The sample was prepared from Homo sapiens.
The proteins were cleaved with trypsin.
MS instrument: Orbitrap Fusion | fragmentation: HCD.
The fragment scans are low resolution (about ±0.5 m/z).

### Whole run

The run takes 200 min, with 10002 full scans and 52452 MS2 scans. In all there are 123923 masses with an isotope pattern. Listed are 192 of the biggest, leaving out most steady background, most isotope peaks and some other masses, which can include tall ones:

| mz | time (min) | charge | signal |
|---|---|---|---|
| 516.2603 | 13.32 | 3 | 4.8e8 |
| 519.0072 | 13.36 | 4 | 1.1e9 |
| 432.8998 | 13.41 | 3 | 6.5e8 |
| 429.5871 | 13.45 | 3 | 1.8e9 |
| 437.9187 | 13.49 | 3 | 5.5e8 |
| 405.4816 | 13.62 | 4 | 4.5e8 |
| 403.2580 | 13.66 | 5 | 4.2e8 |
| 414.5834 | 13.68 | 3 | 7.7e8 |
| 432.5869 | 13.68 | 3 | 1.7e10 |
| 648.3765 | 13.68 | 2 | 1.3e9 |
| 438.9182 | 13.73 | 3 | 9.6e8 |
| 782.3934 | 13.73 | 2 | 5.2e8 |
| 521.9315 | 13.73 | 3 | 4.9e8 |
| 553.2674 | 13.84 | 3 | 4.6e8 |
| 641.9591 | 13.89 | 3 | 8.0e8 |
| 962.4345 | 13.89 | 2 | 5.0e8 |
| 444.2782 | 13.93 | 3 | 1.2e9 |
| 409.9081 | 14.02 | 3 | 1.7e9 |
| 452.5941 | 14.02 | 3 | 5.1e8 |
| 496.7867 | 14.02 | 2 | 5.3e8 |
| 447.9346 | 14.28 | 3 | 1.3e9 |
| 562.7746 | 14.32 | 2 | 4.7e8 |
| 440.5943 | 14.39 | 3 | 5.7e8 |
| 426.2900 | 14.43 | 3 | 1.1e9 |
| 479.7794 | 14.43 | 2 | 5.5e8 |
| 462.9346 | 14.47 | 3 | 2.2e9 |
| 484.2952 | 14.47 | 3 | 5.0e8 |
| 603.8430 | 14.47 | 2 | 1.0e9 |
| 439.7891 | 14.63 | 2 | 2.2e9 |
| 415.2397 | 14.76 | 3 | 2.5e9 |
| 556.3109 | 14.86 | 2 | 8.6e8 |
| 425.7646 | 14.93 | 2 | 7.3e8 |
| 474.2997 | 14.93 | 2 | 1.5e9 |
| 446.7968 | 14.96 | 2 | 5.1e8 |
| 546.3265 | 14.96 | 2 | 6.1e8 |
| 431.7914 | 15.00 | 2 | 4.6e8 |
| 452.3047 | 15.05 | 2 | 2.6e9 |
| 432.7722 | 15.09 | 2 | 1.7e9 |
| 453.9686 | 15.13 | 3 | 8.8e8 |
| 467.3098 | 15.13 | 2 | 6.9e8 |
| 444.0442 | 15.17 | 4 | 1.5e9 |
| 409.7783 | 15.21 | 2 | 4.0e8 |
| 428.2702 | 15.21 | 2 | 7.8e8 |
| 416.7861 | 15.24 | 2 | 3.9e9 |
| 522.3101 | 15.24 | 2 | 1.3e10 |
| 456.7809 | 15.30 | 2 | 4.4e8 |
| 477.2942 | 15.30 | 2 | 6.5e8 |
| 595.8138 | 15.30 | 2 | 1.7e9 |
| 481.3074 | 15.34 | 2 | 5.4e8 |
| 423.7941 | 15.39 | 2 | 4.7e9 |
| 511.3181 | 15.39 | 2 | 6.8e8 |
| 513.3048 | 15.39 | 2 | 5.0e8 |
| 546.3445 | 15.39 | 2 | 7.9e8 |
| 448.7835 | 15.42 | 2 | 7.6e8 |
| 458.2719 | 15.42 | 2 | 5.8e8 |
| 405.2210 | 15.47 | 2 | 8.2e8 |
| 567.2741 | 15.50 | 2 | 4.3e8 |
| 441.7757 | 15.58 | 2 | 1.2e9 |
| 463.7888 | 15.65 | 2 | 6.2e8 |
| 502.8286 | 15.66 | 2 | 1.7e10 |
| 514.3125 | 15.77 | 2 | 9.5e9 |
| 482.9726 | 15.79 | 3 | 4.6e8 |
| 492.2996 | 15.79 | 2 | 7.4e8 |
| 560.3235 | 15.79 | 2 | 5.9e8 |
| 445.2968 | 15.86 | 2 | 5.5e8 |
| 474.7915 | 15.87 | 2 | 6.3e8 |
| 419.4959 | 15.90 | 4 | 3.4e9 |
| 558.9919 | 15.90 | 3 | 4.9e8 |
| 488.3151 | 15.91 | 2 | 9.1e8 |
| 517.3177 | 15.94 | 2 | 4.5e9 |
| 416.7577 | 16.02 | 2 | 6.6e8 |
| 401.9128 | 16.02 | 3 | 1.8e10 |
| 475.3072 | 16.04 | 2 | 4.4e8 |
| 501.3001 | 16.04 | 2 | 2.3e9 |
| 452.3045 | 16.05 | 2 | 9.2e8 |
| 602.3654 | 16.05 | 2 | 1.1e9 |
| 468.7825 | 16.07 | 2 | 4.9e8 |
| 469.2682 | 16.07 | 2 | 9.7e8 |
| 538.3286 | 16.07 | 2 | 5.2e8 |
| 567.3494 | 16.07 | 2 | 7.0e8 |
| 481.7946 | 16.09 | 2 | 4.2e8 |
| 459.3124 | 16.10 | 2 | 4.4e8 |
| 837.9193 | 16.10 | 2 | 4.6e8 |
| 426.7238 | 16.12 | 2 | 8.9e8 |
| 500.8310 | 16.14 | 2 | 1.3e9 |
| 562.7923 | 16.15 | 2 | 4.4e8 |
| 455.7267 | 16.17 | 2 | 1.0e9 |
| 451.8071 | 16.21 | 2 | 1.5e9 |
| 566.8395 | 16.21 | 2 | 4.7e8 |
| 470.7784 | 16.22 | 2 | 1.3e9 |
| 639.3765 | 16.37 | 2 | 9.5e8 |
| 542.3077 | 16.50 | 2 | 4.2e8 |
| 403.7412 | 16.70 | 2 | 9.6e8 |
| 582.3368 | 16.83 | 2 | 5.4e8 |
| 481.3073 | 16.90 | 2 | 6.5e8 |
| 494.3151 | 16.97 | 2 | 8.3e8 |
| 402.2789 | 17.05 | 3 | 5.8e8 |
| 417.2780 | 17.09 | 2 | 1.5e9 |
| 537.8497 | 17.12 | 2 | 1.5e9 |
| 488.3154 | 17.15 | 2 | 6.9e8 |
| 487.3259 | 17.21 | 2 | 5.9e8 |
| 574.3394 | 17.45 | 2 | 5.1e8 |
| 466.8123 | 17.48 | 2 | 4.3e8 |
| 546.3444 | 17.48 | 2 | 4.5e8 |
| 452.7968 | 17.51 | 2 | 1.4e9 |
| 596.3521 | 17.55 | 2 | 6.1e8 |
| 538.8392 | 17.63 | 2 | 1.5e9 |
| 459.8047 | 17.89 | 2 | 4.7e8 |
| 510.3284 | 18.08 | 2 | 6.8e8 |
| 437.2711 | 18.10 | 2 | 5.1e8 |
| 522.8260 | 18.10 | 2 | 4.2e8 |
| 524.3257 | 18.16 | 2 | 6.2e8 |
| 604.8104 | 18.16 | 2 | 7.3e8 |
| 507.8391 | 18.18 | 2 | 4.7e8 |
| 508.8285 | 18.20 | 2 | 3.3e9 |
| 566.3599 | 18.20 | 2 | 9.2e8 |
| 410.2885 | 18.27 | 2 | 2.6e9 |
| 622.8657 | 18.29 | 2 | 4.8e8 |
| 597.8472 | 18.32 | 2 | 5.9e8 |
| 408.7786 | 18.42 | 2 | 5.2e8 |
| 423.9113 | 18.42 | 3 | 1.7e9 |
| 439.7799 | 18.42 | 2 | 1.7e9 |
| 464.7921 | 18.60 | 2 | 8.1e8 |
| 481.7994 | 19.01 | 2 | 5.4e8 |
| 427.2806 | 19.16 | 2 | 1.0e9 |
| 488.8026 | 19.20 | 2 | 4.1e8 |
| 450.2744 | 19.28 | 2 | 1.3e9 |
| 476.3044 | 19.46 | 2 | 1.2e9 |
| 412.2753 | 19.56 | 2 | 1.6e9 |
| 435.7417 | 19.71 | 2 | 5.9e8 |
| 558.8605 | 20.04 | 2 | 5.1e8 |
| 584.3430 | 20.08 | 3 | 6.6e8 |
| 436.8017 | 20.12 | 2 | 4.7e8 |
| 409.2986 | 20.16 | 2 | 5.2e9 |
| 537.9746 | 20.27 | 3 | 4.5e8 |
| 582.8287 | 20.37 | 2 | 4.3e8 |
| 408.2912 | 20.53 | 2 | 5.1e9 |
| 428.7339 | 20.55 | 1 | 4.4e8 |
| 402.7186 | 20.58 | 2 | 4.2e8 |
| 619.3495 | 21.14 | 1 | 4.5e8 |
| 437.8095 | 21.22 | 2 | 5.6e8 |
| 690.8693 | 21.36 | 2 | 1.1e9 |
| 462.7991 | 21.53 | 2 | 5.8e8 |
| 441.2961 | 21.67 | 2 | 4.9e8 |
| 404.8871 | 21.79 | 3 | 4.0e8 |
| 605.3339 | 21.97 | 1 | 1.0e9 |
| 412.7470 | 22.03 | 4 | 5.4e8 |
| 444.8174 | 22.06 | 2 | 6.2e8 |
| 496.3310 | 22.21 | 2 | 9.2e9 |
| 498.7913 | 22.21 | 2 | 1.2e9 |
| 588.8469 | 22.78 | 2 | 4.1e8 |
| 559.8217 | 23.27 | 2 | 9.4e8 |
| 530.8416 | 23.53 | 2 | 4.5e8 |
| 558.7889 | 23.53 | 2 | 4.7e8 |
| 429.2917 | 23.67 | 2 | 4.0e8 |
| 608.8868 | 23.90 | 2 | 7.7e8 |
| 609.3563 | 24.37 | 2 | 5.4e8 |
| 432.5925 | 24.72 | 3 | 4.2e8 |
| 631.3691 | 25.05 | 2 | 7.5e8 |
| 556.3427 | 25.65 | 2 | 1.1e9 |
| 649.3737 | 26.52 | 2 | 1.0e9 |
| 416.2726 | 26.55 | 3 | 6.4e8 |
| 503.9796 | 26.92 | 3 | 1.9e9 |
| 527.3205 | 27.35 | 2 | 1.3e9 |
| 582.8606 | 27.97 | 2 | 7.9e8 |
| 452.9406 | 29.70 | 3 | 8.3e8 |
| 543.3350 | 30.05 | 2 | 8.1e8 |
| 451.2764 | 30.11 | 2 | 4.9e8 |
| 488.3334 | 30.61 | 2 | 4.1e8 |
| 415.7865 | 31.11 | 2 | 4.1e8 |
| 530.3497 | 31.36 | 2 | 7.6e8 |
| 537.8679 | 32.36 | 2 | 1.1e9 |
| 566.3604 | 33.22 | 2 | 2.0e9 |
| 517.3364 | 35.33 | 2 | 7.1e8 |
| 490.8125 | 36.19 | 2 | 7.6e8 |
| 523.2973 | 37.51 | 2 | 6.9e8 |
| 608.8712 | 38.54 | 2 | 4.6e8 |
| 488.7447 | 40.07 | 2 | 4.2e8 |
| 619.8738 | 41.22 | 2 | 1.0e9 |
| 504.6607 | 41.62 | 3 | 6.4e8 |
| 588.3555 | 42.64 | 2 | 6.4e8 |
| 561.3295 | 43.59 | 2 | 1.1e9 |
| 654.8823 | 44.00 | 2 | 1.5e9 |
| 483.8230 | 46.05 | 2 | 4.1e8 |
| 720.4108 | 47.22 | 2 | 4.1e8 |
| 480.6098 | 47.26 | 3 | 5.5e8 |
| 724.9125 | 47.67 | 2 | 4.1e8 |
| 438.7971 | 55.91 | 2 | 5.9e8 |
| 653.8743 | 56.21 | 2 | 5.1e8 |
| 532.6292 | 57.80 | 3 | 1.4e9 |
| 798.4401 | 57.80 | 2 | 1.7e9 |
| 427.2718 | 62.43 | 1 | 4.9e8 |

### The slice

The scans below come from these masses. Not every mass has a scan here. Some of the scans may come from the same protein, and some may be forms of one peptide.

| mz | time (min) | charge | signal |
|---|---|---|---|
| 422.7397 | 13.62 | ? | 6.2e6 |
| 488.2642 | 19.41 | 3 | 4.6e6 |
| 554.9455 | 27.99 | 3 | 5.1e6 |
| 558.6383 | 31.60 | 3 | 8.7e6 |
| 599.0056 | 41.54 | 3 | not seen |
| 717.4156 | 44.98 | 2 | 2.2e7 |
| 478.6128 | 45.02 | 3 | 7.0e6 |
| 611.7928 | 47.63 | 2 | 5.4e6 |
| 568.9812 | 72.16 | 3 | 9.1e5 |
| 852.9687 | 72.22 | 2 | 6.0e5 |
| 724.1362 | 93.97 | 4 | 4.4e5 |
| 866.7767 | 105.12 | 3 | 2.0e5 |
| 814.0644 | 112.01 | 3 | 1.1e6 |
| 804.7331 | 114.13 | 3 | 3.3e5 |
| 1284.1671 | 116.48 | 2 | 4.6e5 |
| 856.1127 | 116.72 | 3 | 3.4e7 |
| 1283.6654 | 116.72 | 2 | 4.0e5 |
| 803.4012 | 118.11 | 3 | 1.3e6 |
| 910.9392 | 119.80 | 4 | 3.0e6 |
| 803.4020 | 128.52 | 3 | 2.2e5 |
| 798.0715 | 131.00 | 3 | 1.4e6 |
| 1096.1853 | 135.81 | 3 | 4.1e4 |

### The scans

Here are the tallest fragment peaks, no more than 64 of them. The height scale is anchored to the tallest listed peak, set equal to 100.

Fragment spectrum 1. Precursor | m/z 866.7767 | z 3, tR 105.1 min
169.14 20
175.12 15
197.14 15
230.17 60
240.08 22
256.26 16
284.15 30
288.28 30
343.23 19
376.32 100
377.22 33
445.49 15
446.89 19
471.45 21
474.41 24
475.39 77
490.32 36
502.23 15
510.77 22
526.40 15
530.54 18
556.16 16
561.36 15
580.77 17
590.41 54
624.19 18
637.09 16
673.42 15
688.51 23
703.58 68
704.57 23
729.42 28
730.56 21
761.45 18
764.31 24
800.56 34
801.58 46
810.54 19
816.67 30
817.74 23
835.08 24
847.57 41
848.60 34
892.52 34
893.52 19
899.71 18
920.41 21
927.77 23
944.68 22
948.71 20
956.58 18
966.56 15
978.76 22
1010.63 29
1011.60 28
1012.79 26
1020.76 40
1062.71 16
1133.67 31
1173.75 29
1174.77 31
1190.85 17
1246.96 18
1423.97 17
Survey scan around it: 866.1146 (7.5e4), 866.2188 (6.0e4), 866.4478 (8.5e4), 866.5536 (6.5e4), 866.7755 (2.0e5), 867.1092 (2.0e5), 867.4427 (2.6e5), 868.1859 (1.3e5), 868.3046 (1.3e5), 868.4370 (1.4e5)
Marked peaks: {"y1 +K[TMT6plex]": 376.32, "y2 +V": 475.39, "y3 +D": 590.41, "y4 +L": 703.58, "y5 +L": 816.67, "y6 +Q": 944.68, "b4": 764.31, "b5 +Q": 892.52, "b6 +Q": 1020.76, "b7 +L": 1133.67, "b13++": 948.71, "b15++ +LD": 1062.71, "y6-NH3": 927.77, "y1 M+1": 377.22, "y4 M+1": 704.57, "b5 M+1": 893.52}
Proposed sequence: [TMT6plex]-DQM[Dioxidation]QQQLNDYEQLLDVK[TMT6plex] 80%
Protein: Lamin-B1 (LMNB1, P20700), if the peptide is right

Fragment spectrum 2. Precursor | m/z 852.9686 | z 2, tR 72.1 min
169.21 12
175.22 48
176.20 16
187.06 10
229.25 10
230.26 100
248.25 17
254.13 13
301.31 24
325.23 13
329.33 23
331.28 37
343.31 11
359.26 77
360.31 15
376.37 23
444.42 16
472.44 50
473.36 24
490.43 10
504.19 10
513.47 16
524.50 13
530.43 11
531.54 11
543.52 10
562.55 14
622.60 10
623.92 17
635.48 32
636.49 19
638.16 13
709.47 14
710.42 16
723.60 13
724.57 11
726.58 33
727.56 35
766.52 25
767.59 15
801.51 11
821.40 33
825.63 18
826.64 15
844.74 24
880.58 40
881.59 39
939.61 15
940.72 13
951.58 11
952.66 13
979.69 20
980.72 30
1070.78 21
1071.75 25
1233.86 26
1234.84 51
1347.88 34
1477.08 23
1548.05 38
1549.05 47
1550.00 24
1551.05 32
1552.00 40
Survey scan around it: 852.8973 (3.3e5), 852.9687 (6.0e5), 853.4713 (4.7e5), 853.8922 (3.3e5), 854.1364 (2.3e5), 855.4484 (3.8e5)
Marked peaks: {"y1 +R": 175.22, "y5": 473.36, "y6 +G": 530.43, "y8 +PV": 726.58, "y9 +V": 825.63, "y10 +N": 939.61, "y11 +M": 1070.78, "y12 +Y": 1233.86, "b1 +[TMT6plex]-E": 359.26, "b2 +I": 472.44, "b3 +Y": 635.48, "b4 +M": 766.52, "b5 +N": 880.58, "b6 +V": 979.69, "y6-NH3": 513.47, "y8-NH3": 709.47, "a2": 444.42, "a6": 951.58, "y3 or a1": 331.28, "b1 M+1": 360.31, "b4 M+1": 767.59}
Proposed sequence: [TMT6plex]-EIYMNVPVGAAGVR 99%
Protein: APOBEC1 complementation factor (A1CF, Q9NQ94)

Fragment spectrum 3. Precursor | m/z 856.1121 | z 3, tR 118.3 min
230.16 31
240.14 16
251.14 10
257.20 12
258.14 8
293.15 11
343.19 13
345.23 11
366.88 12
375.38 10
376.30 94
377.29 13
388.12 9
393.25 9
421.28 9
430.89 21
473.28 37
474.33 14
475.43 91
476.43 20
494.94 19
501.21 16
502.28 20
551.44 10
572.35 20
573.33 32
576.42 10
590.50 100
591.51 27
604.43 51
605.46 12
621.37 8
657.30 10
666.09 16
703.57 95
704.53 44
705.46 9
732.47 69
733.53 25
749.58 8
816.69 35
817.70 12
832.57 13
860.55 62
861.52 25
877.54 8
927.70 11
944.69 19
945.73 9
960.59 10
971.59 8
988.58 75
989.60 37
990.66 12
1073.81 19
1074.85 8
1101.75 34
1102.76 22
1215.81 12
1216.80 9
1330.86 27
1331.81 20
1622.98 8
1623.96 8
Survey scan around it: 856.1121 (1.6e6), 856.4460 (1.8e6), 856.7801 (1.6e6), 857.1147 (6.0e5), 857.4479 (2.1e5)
Marked peaks: {"y1 +K[TMT6plex]": 376.30, "y2 +V": 475.43, "y3 +D": 590.50, "y4 +L": 703.57, "y5 +L": 816.69, "y6 +Q": 944.69, "y7 +E": 1073.81, "b1 +[TMT6plex]-D": 345.23, "b2 +Q": 473.28, "b3 +M": 604.43, "b4 +Q": 732.47, "b4++": 366.88, "b5 +Q": 860.55, "b5++": 430.89, "b6 +Q": 988.58, "b6++": 494.94, "b7 +L": 1101.75, "b7++": 551.44, "b8 +N": 1215.81, "b9 +D": 1330.86, "b9++": 666.09, "b11 +YE": 1622.98, "y6-NH3": 927.70, "b6-NH3": 971.59, "a3": 576.42, "a5": 832.57, "a6": 960.59, "y1 M+1": 377.29, "b2 M+1": 474.33, "y2 M+1": 476.43, "y3 M+1": 591.51, "b3 M+1": 605.46, "y4 M+1": 704.53, "y5 M+1": 817.70, "b5 M+1": 861.52, "y6 M+1": 945.73, "b6 M+1": 989.60, "y7 M+1": 1074.85, "b7 M+1": 1102.76, "b8 M+1": 1216.80, "b9 M+1": 1331.81, "b11 M+1": 1623.96}
Proposed sequence: [TMT6plex]-DQMQQQLNDYEQLLDVK[TMT6plex] 99%
Protein: Lamin-B1 (LMNB1, P20700)

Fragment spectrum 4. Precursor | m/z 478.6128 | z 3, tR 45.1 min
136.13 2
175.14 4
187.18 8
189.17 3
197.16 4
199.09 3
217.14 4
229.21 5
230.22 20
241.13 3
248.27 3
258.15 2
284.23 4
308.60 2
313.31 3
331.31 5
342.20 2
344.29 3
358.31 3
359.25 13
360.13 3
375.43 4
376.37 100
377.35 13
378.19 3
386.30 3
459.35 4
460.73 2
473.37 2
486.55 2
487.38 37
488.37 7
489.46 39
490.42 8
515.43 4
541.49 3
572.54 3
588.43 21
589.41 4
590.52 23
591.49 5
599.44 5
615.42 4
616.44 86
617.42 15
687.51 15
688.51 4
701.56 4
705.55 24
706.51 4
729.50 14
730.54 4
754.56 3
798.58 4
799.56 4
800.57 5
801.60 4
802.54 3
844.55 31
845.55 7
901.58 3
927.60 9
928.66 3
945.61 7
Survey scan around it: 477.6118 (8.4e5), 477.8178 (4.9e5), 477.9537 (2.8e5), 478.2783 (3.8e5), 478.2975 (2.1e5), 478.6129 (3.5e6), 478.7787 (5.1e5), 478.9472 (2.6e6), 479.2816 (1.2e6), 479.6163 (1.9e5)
Marked peaks: {"y1 +K[TMT6plex]": 376.37, "y2 +L": 489.46, "y3 +T": 590.52, "y4 +D": 705.55, "b1 +[TMT6plex]-E": 359.25, "b2 +Q": 487.38, "b3 +E": 616.44, "b4 +L": 729.50, "b5 +D": 844.55, "b6 +T": 945.61, "y3-H2O": 572.54, "y4-H2O": 687.51, "b6-H2O": 927.60, "a1": 331.31, "a2": 459.35, "a3": 588.43, "b1 M+1": 360.13, "y1 M+1": 377.35, "b2 M+1": 488.37, "y2 M+1": 490.42, "y3 M+1": 591.49, "b3 M+1": 617.42, "y4 M+1": 706.51, "b4 M+1": 730.54, "b5 M+1": 845.55, "b6-H2O M+1": 928.66}
Proposed sequence: [TMT6plex]-EQELDTLK[TMT6plex] 99%
Protein: DNA topoisomerase 2-alpha (TOP2A, P11388)

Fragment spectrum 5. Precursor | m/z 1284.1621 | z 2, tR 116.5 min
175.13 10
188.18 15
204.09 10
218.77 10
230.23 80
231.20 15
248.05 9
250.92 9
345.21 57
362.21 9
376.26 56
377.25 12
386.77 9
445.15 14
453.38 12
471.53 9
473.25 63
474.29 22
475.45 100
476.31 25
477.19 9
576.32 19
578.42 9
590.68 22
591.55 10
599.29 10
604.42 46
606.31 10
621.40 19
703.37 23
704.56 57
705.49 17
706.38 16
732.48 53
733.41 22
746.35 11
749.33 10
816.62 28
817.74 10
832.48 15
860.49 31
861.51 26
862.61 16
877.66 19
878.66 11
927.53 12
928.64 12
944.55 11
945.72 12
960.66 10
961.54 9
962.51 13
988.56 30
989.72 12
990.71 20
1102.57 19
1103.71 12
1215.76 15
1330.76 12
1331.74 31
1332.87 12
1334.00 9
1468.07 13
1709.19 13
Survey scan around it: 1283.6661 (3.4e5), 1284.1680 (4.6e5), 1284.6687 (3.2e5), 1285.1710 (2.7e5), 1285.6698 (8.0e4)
Marked peaks: {"y1 +K[TMT6plex]": 376.26, "y2 +V": 475.45, "y3 +D": 590.68, "y4 +L": 703.37, "y5 +L": 816.62, "y6 +Q": 944.55, "b1 +[TMT6plex]-D": 345.21, "b2 +Q": 473.25, "b3 +M": 604.42, "b4 +Q": 732.48, "b5 +Q": 860.49, "b6 +Q": 988.56, "b8 +LN": 1215.76, "b9 +D": 1330.76, "a2": 445.15, "a3": 576.32, "a4": 704.56, "a5": 832.48, "a6": 960.66, "y1 M+1": 377.25, "b2 M+1": 474.29, "y2 M+1": 476.31, "y3 M+1": 591.55, "b4 M+1": 733.41, "y5 M+1": 817.74, "b6 M+1": 989.72}
Proposed sequence: [TMT6plex]-DQMQQQLNDYEQLLDVK[TMT6plex] with an M+1 precursor 65%; or [TMT6plex]-DQMQQQ[Deamidated]LNDYEQLLDVK[TMT6plex] 5%; or [TMT6plex]-DQMQQ[Deamidated]QLNDYEQLLDVK[TMT6plex] 5%
Protein: Lamin-B1 (LMNB1, P20700), if the peptide is right

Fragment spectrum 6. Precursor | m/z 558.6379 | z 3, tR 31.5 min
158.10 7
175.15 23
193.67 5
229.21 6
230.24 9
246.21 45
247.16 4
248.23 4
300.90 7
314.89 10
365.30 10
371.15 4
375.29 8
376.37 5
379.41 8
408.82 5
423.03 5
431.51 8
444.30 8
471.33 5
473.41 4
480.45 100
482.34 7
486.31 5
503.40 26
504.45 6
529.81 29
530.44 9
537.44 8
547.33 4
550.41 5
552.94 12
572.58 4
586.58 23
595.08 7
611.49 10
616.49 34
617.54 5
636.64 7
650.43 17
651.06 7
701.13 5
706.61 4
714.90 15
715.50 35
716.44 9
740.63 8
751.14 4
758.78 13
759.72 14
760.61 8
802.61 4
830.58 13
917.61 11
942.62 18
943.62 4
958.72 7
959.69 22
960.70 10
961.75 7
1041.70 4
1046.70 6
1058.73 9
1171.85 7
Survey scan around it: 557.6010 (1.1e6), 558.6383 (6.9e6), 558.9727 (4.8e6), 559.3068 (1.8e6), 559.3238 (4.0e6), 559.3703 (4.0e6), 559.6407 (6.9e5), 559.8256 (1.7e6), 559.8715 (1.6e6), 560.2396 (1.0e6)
Marked peaks: {"y1 +R": 175.15, "y2 +A": 246.21, "y3 +E": 375.29, "y4 +Q": 503.40, "y5 +L": 616.49, "y6 +V": 715.50, "y7 +D": 830.58, "y8 +S": 917.61, "y9 +E": 1046.70, "b3++ +[TMT6plex]-RLE": 314.89, "b4++ +E": 379.41, "b5++ +S": 423.03, "b6 +D": 959.69, "b6++": 480.45, "b7 +V": 1058.73, "b7++": 529.81, "b8 +L": 1171.85, "b8++": 586.58, "b9++ +Q": 650.43, "b10++ +E": 714.90, "y2-NH3": 229.21, "y4-NH3": 486.31, "b3-NH3": 611.49, "b4-NH3": 740.63, "b6-NH3": 942.62, "b7-NH3": 1041.70, "parent-H2O+++": 552.94, "y4 M+1": 504.45, "y5 M+1": 617.54, "y6 M+1": 716.44, "b6-NH3 M+1": 943.62, "b6 M+1": 960.70}
Proposed sequence: [TMT6plex]-RLEESDVLQEAR 99%
Protein: Mitochondrial import inner membrane translocase subunit TIM44 (TIMM44, O43615)

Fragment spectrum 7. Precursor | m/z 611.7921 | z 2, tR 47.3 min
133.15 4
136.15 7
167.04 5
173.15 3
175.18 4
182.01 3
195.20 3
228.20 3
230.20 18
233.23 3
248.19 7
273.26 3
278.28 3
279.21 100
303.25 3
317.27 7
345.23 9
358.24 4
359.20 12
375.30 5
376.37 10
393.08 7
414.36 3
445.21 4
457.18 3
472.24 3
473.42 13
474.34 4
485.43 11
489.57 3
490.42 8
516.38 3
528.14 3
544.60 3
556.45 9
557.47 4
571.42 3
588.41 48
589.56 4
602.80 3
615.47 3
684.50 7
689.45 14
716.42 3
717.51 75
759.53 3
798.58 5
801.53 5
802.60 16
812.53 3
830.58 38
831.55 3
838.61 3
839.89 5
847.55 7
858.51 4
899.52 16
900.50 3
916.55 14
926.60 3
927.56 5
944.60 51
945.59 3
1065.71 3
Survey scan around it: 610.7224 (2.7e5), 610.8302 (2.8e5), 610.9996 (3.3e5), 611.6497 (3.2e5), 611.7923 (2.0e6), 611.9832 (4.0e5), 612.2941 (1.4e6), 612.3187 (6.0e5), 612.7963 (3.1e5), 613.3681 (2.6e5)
Marked peaks: {"y2 +PY": 279.21, "b1 +[TMT6plex]-D": 345.23, "b2 +Q": 473.42, "b3 +D": 588.41, "b4 +E": 717.51, "b5 +L": 830.58, "b6 +N": 944.60, "y3-H2O": 375.30, "y3-NH3": 376.37, "b3-NH3": 571.42, "b5-H2O": 812.53, "b6-H2O": 926.60, "b6-NH3": 927.56, "a1": 317.27, "a4": 689.45, "a5": 802.60, "a6": 916.55, "imm(Y)": 136.15, "b2 M+1": 474.34, "b3 M+1": 589.56, "b5 M+1": 831.55, "b6 M+1": 945.59}
Proposed sequence: [TMT6plex]-DQDELNPY 99%
Protein: Mitochondrial import inner membrane translocase subunit TIM44 (TIMM44, O43615)

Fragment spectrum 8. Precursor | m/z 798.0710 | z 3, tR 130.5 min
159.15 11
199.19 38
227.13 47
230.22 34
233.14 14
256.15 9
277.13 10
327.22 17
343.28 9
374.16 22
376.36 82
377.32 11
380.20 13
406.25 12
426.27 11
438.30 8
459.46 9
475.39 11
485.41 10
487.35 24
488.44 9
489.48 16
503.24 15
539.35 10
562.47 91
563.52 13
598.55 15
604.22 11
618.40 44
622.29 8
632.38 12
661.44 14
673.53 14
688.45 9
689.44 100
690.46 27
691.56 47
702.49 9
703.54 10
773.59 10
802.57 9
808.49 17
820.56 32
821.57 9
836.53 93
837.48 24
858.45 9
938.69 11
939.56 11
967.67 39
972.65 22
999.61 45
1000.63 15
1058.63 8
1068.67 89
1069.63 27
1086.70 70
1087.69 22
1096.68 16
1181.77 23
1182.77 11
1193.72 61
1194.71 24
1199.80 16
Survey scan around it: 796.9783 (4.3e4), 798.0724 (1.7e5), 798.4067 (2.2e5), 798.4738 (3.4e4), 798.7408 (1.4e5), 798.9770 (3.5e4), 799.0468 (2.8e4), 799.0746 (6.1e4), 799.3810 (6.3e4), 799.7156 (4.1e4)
Marked peaks: {"y1 +K[TMT6plex]": 376.36, "y2 +W": 562.47, "y3 +E": 691.56, "y4 +E": 820.56, "y5 +F": 967.67, "y6 +E": 1096.68, "y7 +P": 1193.72, "b2 +[TMT6plex]-QE": 487.35, "b3 +M": 618.40, "b4 +A": 689.44, "b5 +F": 836.53, "b6 +Y": 999.61, "b7 +S": 1086.70, "b8 +L": 1199.80, "y3-H2O": 673.53, "y4-H2O": 802.57, "a2": 459.46, "a4": 661.44, "a5": 808.49, "imm(W)": 159.15, "y1 M+1": 377.32, "b2 M+1": 488.44, "y2 M+1": 563.52, "b4 M+1": 690.46, "y4 M+1": 821.57, "b5 M+1": 837.48, "b6 M+1": 1000.63, "b7 M+1": 1087.69, "y7 M+1": 1194.71}
Proposed sequence: [TMT6plex]-QEMAFYSLPEFEEWK[TMT6plex] 99%
Protein: DNA topoisomerase 2-alpha (TOP2A, P11388)

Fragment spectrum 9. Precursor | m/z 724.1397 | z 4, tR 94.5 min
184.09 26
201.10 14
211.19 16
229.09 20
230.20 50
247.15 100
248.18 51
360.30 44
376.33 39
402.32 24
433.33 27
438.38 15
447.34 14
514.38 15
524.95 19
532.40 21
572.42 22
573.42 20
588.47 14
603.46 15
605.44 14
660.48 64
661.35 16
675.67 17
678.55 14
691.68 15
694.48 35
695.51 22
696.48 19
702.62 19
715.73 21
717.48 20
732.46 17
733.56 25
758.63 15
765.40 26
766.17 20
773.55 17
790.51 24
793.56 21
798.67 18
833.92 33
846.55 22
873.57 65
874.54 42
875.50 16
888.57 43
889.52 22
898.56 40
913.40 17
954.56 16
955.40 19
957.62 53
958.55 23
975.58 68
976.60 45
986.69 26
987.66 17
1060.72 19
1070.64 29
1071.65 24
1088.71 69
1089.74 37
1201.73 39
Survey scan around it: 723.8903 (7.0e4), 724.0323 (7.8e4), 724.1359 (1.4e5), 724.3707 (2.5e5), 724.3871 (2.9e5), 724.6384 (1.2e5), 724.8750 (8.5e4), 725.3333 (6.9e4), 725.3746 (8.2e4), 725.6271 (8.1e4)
Marked peaks: none
Proposed sequence: no peptide assigned

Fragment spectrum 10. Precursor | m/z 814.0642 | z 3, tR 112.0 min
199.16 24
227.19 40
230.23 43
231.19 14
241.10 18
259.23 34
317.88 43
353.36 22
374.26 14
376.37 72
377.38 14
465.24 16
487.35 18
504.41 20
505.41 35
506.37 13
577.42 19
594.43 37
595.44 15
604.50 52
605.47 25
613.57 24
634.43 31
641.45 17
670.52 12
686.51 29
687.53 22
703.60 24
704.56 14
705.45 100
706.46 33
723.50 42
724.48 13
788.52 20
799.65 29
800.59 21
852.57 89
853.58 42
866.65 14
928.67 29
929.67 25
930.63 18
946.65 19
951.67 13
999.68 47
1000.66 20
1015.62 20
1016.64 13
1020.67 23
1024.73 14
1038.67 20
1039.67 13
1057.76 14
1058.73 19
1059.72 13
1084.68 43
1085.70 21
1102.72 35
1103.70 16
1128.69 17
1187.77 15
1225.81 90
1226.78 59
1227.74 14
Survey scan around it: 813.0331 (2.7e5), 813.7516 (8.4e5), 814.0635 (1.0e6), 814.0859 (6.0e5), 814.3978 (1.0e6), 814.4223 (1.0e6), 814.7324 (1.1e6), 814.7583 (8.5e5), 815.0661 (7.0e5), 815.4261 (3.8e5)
Marked peaks: {"y1 +K[TMT6plex]": 376.37, "y2 +W[Dioxidation]": 594.43, "y3 +E": 723.50, "y5 +FE": 999.68, "y6 +E": 1128.69, "y7 +P": 1225.81, "y7++": 613.57, "b2 +[TMT6plex]-QE": 487.35, "b3 +M[Oxidation]": 634.43, "b3++": 317.88, "b4 +A": 705.45, "b6 +FY": 1015.62, "b7 +S": 1102.72, "y2-NH3": 577.42, "y4 or b5": 852.57, "y1 M+1": 377.38, "y2 M+1": 595.44, "b4 M+1": 706.46, "y3 M+1": 724.48, "y5 M+1": 1000.66, "b6 M+1": 1016.64, "b7 M+1": 1103.70, "y7 M+1": 1226.78}
Proposed sequence: [TMT6plex]-QEM[Oxidation]AFYSLPEFEEW[Dioxidation]K[TMT6plex] 90%
Protein: DNA topoisomerase 2-alpha (TOP2A, P11388)

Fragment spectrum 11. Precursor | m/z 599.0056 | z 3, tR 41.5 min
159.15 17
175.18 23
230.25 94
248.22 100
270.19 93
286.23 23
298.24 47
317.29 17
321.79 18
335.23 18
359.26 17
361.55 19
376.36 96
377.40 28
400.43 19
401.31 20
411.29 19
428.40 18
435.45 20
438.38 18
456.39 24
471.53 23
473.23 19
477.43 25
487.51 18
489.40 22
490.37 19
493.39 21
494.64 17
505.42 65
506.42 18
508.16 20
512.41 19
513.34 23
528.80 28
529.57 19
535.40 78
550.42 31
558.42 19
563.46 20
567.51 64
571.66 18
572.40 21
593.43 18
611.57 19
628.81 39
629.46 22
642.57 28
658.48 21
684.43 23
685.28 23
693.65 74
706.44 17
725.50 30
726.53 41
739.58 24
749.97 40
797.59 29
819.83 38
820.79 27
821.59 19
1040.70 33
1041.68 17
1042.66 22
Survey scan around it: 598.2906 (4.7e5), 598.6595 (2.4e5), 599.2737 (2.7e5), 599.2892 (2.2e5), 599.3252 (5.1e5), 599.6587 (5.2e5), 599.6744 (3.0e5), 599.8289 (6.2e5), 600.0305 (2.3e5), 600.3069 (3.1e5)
Marked peaks: {"y1 +K[TMT6plex]": 376.36, "y2++ +Y": 270.19, "y4 +SL": 739.58, "b1 +[TMT6plex]-E": 359.26, "b4 +LRP": 725.50, "b6++ +TD": 471.53, "b7++ +D": 528.80, "b8++ +S": 572.40, "b9++ +L": 628.81, "parent-H2O+++": 593.43, "y1 M+1": 377.40}
Proposed sequence: [TMT6plex]-ELRPTDDSLYK[TMT6plex] 98%
Protein: Adhesion G protein-coupled receptor A3 (ADGRA3, Q8IWK6)

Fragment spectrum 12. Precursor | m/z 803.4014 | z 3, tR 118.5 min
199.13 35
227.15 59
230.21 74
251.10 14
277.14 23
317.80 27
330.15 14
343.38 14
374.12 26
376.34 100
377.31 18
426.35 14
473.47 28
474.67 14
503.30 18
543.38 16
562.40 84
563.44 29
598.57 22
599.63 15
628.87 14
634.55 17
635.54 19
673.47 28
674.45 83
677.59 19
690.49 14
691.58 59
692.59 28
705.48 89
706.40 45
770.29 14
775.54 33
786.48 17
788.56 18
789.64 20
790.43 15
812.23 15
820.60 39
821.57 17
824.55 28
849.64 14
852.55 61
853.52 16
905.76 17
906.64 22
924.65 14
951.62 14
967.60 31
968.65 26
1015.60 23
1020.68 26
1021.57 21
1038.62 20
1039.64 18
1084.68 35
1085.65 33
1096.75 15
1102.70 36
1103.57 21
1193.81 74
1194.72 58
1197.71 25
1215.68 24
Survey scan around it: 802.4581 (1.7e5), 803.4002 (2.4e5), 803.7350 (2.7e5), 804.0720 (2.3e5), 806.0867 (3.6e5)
Against scan 8, this peptide measures about 15.99 Da heavier. Shared peaks include that scan's y1, y2, y3, y4, y5, y6 and y7. Moved by the same mass: scan 8's b3 to 634.55, b4 to 705.48, b6 to 1015.60, b7 to 1102.70, b8 to 1215.68.
Marked peaks: {"y1 +K[TMT6plex]": 376.34, "y2 +W": 562.40, "y3 +E": 691.58, "y4 +E": 820.60, "y5 +F": 967.60, "y6 +E": 1096.75, "y7 +P": 1193.81, "b3 +[TMT6plex]-QEM[Oxidation]": 634.55, "b4 +A": 705.48, "b6 +FY": 1015.60, "b7 +S": 1102.70, "b8 +L": 1215.68, "y3-H2O": 673.47, "b8-H2O": 1197.71, "a5": 824.55, "b5 or y11++": 852.55, "y1 M+1": 377.31, "y2 M+1": 563.44, "y3 M+1": 692.59, "b4 M+1": 706.40, "y4 M+1": 821.57, "b7 M+1": 1103.57, "y7 M+1": 1194.72}
Proposed sequence: [TMT6plex]-QEM[Oxidation]AFYSLPEFEEWK[TMT6plex] 99%
Protein: DNA topoisomerase 2-alpha (TOP2A, P11388)

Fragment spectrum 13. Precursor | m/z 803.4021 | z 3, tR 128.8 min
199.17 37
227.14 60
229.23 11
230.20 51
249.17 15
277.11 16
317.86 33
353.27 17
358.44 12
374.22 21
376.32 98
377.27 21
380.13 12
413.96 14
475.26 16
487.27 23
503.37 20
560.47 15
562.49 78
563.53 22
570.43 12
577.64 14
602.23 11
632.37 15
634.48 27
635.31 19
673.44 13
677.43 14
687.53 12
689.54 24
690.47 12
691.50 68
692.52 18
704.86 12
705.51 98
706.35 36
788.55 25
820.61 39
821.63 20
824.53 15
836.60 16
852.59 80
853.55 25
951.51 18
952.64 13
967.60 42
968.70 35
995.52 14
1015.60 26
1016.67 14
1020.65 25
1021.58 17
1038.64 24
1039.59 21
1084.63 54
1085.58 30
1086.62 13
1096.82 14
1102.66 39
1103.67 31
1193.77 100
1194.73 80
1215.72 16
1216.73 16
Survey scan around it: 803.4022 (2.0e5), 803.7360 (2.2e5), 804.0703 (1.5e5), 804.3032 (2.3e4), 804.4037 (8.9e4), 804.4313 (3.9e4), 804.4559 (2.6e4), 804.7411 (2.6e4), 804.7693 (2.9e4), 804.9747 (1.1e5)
Same precursor as scan 12, but 10 min later. Shared peaks include scan 12's b8, y1, y2, y3, y4, y5, y6 and y7.
Marked peaks: {"y1 +K[TMT6plex]": 376.32, "y2 +W": 562.49, "y3 +E": 691.50, "y4 +E": 820.61, "y5 +F": 967.60, "y6 +E": 1096.82, "y7 +P": 1193.77, "b2 +[TMT6plex]-QE": 487.27, "b3 +M[Oxidation]": 634.48, "b4 +A": 705.51, "b6 +FY": 1015.60, "b7 +S": 1102.66, "b8 +L": 1215.72, "b4-H2O": 687.53, "b7-H2O": 1084.63, "a5": 824.53, "b1 or y1-H2O": 358.44, "b5 or y11++": 852.59, "y1 M+1": 377.27, "y2 M+1": 563.53, "y3 M+1": 692.52, "b4 M+1": 706.35, "y4 M+1": 821.63, "b6 M+1": 1016.67, "b7-H2O M+1": 1085.58, "b7 M+1": 1103.67, "y7 M+1": 1194.73}
Proposed sequence: [TMT6plex]-QEM[Oxidation]AFYSLPEFEEWK[TMT6plex] 99%
Protein: DNA topoisomerase 2-alpha (TOP2A, P11388)

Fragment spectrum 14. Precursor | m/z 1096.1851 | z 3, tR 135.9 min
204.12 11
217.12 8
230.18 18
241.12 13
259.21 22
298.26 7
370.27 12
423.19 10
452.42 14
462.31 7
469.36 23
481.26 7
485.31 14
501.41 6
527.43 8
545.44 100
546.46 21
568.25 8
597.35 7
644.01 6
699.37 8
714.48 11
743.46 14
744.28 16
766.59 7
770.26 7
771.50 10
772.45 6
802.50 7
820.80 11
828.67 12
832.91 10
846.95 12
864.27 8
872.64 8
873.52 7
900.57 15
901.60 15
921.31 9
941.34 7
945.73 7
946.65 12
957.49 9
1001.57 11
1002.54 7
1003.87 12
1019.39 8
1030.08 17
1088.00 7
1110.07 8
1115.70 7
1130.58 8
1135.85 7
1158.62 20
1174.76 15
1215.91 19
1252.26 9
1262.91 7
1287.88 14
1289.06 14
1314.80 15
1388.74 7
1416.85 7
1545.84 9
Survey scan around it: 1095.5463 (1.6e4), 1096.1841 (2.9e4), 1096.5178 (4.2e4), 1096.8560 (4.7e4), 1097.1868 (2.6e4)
Marked peaks: {"y2 +QG": 204.12, "y4 +HQ": 469.36, "y11": 1314.80, "b3 +[TMT6plex]-TTI": 545.44, "b6 +PEE": 900.57, "b8 +EE": 1158.62, "b9 +E": 1287.88, "b10 +E": 1416.85, "b11 +E": 1545.84, "b3-H2O": 527.43, "a6": 872.64, "a10": 1388.74, "b5 or y14++": 771.50, "b3 M+1": 546.46, "b9 M+1": 1289.06}
Proposed sequence: [TMT6plex]-TTIPEEEEEEEEAAGVVVEEELFHQQG 90%
Protein: Lamin-B1 (LMNB1, P20700)

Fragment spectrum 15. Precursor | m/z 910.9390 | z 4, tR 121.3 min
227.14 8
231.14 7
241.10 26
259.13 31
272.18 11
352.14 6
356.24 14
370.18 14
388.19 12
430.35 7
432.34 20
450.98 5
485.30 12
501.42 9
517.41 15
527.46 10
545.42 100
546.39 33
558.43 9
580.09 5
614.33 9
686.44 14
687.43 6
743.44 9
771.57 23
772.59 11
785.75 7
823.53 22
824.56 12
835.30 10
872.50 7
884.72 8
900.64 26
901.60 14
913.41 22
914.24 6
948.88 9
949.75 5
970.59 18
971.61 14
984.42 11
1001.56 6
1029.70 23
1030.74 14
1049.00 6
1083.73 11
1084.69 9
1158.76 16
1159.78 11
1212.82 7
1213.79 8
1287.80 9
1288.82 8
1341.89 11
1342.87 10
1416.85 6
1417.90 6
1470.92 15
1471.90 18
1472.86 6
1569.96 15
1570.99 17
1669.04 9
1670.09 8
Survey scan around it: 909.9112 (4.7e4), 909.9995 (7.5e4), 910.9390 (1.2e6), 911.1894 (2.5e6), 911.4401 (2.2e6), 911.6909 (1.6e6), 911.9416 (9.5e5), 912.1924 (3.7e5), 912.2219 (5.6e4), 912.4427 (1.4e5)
Compared with scan 14, this peptide measures about 354.19 Da heavier. The peaks in common include scan 14's b3, b6, b8, b9 and b10. Moved by the same mass: scan 14's y2 to 558.43 (y5 here), y4 to 823.53 (y7 here), y11 to 1669.04 (y14 here).
Marked peaks: {"y2 +PR": 272.18, "y4 +GT": 430.35, "y5 +Q": 558.43, "y6 +Q": 686.44, "y7 +H": 823.53, "y8 +F": 970.59, "y9 +L": 1083.73, "y10 +E": 1212.82, "y11 +E": 1341.89, "y12 +E": 1470.92, "y13 +V": 1569.96, "y14 +V": 1669.04, "y14++": 835.30, "y15++ +V": 884.72, "y16++ +G": 913.41, "y17++ +A": 948.88, "y18++ +A": 984.42, "y19++ +E": 1049.00, "b2 +[TMT6plex]-TT": 432.34, "b3 +I": 545.42, "b5 +PE": 771.57, "b6 +E": 900.64, "b6++": 450.98, "b7 +E": 1029.70, "b8 +E": 1158.76, "b8++": 580.09, "b9 +E": 1287.80, "b10 +E": 1416.85, "y3-NH3": 356.24, "b3-H2O": 527.46, "a3": 517.41, "a7": 1001.56, "b3 M+1": 546.39, "y6 M+1": 687.43, "b5 M+1": 772.59, "y7 M+1": 824.56, "b6 M+1": 901.60, "b7 M+1": 1030.74, "y9 M+1": 1084.69, "b8 M+1": 1159.78, "b9 M+1": 1288.82, "y11 M+1": 1342.87, "b10 M+1": 1417.90, "y13 M+1": 1570.99, "y14 M+1": 1670.09}
Proposed sequence: [TMT6plex]-TTIPEEEEEEEEAAGVVVEEELFHQQGTPR 99%
Protein: Lamin-B1 (LMNB1, P20700)

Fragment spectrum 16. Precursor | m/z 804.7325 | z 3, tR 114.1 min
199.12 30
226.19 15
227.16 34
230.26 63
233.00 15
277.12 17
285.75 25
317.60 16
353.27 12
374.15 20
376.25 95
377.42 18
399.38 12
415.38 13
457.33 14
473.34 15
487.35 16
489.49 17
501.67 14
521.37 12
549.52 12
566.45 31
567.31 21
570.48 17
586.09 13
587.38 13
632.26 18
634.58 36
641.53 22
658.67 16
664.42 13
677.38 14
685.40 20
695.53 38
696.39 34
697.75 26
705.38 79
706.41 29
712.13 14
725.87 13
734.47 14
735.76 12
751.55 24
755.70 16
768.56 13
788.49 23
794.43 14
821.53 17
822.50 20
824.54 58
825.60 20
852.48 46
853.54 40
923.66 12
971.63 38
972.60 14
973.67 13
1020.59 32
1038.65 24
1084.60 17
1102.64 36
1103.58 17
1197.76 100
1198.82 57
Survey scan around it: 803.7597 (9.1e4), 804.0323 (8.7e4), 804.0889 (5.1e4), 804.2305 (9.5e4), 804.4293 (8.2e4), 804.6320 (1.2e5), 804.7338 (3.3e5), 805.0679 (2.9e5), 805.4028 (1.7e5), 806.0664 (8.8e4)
Compared with scan 13, the neutral mass is about 3.99 Da heavier. The peaks in common include that scan's b2, b4, b7 and y1. Shifted by that mass: that scan's y2 to 566.45, y3 to 695.53, y4 to 824.54, y5 to 971.63, y7 to 1197.76.
Marked peaks: {"y1 +K[TMT6plex]": 376.25, "y2 +W[Trp->Kynurenin]": 566.45, "y3 +E": 695.53, "y4 +E": 824.54, "y5 +F": 971.63, "y7 +PE": 1197.76, "b2 +[TMT6plex]-QE": 487.35, "b4 +M[Oxidation]A": 705.38, "b5 +F": 852.48, "b7 +YS": 1102.64, "b7-H2O": 1084.60, "y1 M+1": 377.42, "b4 M+1": 706.41, "y4 M+1": 825.60, "y5 M+1": 972.60, "b7 M+1": 1103.58, "y7 M+1": 1198.82}
Proposed sequence: [TMT6plex]-QEM[Oxidation]AFYSLPEFEEW[Trp->Kynurenin]K[TMT6plex] 90%
Protein: DNA topoisomerase 2-alpha (TOP2A, P11388)

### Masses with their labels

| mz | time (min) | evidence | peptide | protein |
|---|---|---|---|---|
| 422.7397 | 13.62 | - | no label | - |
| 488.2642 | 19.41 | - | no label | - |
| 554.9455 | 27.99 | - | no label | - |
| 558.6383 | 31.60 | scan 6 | [TMT6plex]-RLEESDVLQEAR | TIMM44 |
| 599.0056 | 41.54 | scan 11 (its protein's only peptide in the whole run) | [TMT6plex]-ELRPTDDSLYK[TMT6plex] | ADGRA3 (rests on one peptide) |
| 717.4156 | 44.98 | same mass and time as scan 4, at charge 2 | [TMT6plex]-EQELDTLK[TMT6plex] | TOP2A |
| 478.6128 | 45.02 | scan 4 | [TMT6plex]-EQELDTLK[TMT6plex] | TOP2A |
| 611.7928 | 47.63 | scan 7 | [TMT6plex]-DQDELNPY | TIMM44 |
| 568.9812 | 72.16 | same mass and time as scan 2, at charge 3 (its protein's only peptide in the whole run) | [TMT6plex]-EIYMNVPVGAAGVR | A1CF (rests on one peptide) |
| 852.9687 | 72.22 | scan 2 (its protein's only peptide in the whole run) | [TMT6plex]-EIYMNVPVGAAGVR | A1CF (rests on one peptide) |
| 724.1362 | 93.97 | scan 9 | no label | - |
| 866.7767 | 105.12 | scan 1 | [TMT6plex]-DQM[Dioxidation]QQQLNDYEQLLDVK[TMT6plex] (uncertain) | LMNB1, if the peptide is right |
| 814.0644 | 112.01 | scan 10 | [TMT6plex]-QEM[Oxidation]AFYSLPEFEEW[Dioxidation]K[TMT6plex] | TOP2A |
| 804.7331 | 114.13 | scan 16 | [TMT6plex]-QEM[Oxidation]AFYSLPEFEEW[Trp->Kynurenin]K[TMT6plex] | TOP2A |
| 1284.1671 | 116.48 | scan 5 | [TMT6plex]-DQMQQQLNDYEQLLDVK[TMT6plex] with an M+1 precursor (uncertain) | LMNB1, if the peptide is right |
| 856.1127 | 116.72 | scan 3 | [TMT6plex]-DQMQQQLNDYEQLLDVK[TMT6plex] | LMNB1 |
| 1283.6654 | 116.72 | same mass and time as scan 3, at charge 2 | [TMT6plex]-DQMQQQLNDYEQLLDVK[TMT6plex] | LMNB1 |
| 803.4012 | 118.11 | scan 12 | [TMT6plex]-QEM[Oxidation]AFYSLPEFEEWK[TMT6plex] | TOP2A |
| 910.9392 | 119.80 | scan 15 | [TMT6plex]-TTIPEEEEEEEEAAGVVVEEELFHQQGTPR | LMNB1 |
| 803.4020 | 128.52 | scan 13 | [TMT6plex]-QEM[Oxidation]AFYSLPEFEEWK[TMT6plex] | TOP2A |
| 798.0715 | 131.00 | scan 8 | [TMT6plex]-QEMAFYSLPEFEEWK[TMT6plex] | TOP2A |
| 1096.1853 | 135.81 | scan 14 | [TMT6plex]-TTIPEEEEEEEEAAGVVVEEELFHQQG | LMNB1 |

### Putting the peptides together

- Scans 3, 14 and 15: 3 peptides of Lamin-B1 (LMNB1, P20700). These scans cover residues 351-367 and 548-577 of its 586 residues. Scans 1 and 5 may belong here too.
- Scans 4, 8, 10, 12, 13 and 16: 2 peptides of DNA topoisomerase 2-alpha (TOP2A, P11388). These scans cover residues 585-599 and 1152-1159 of its 1531 residues.
- Scans 6 and 7: 2 peptides of Mitochondrial import inner membrane translocase subunit TIM44 (TIMM44, O43615). These scans cover residues 90-101 and 428-435 of its 452 residues.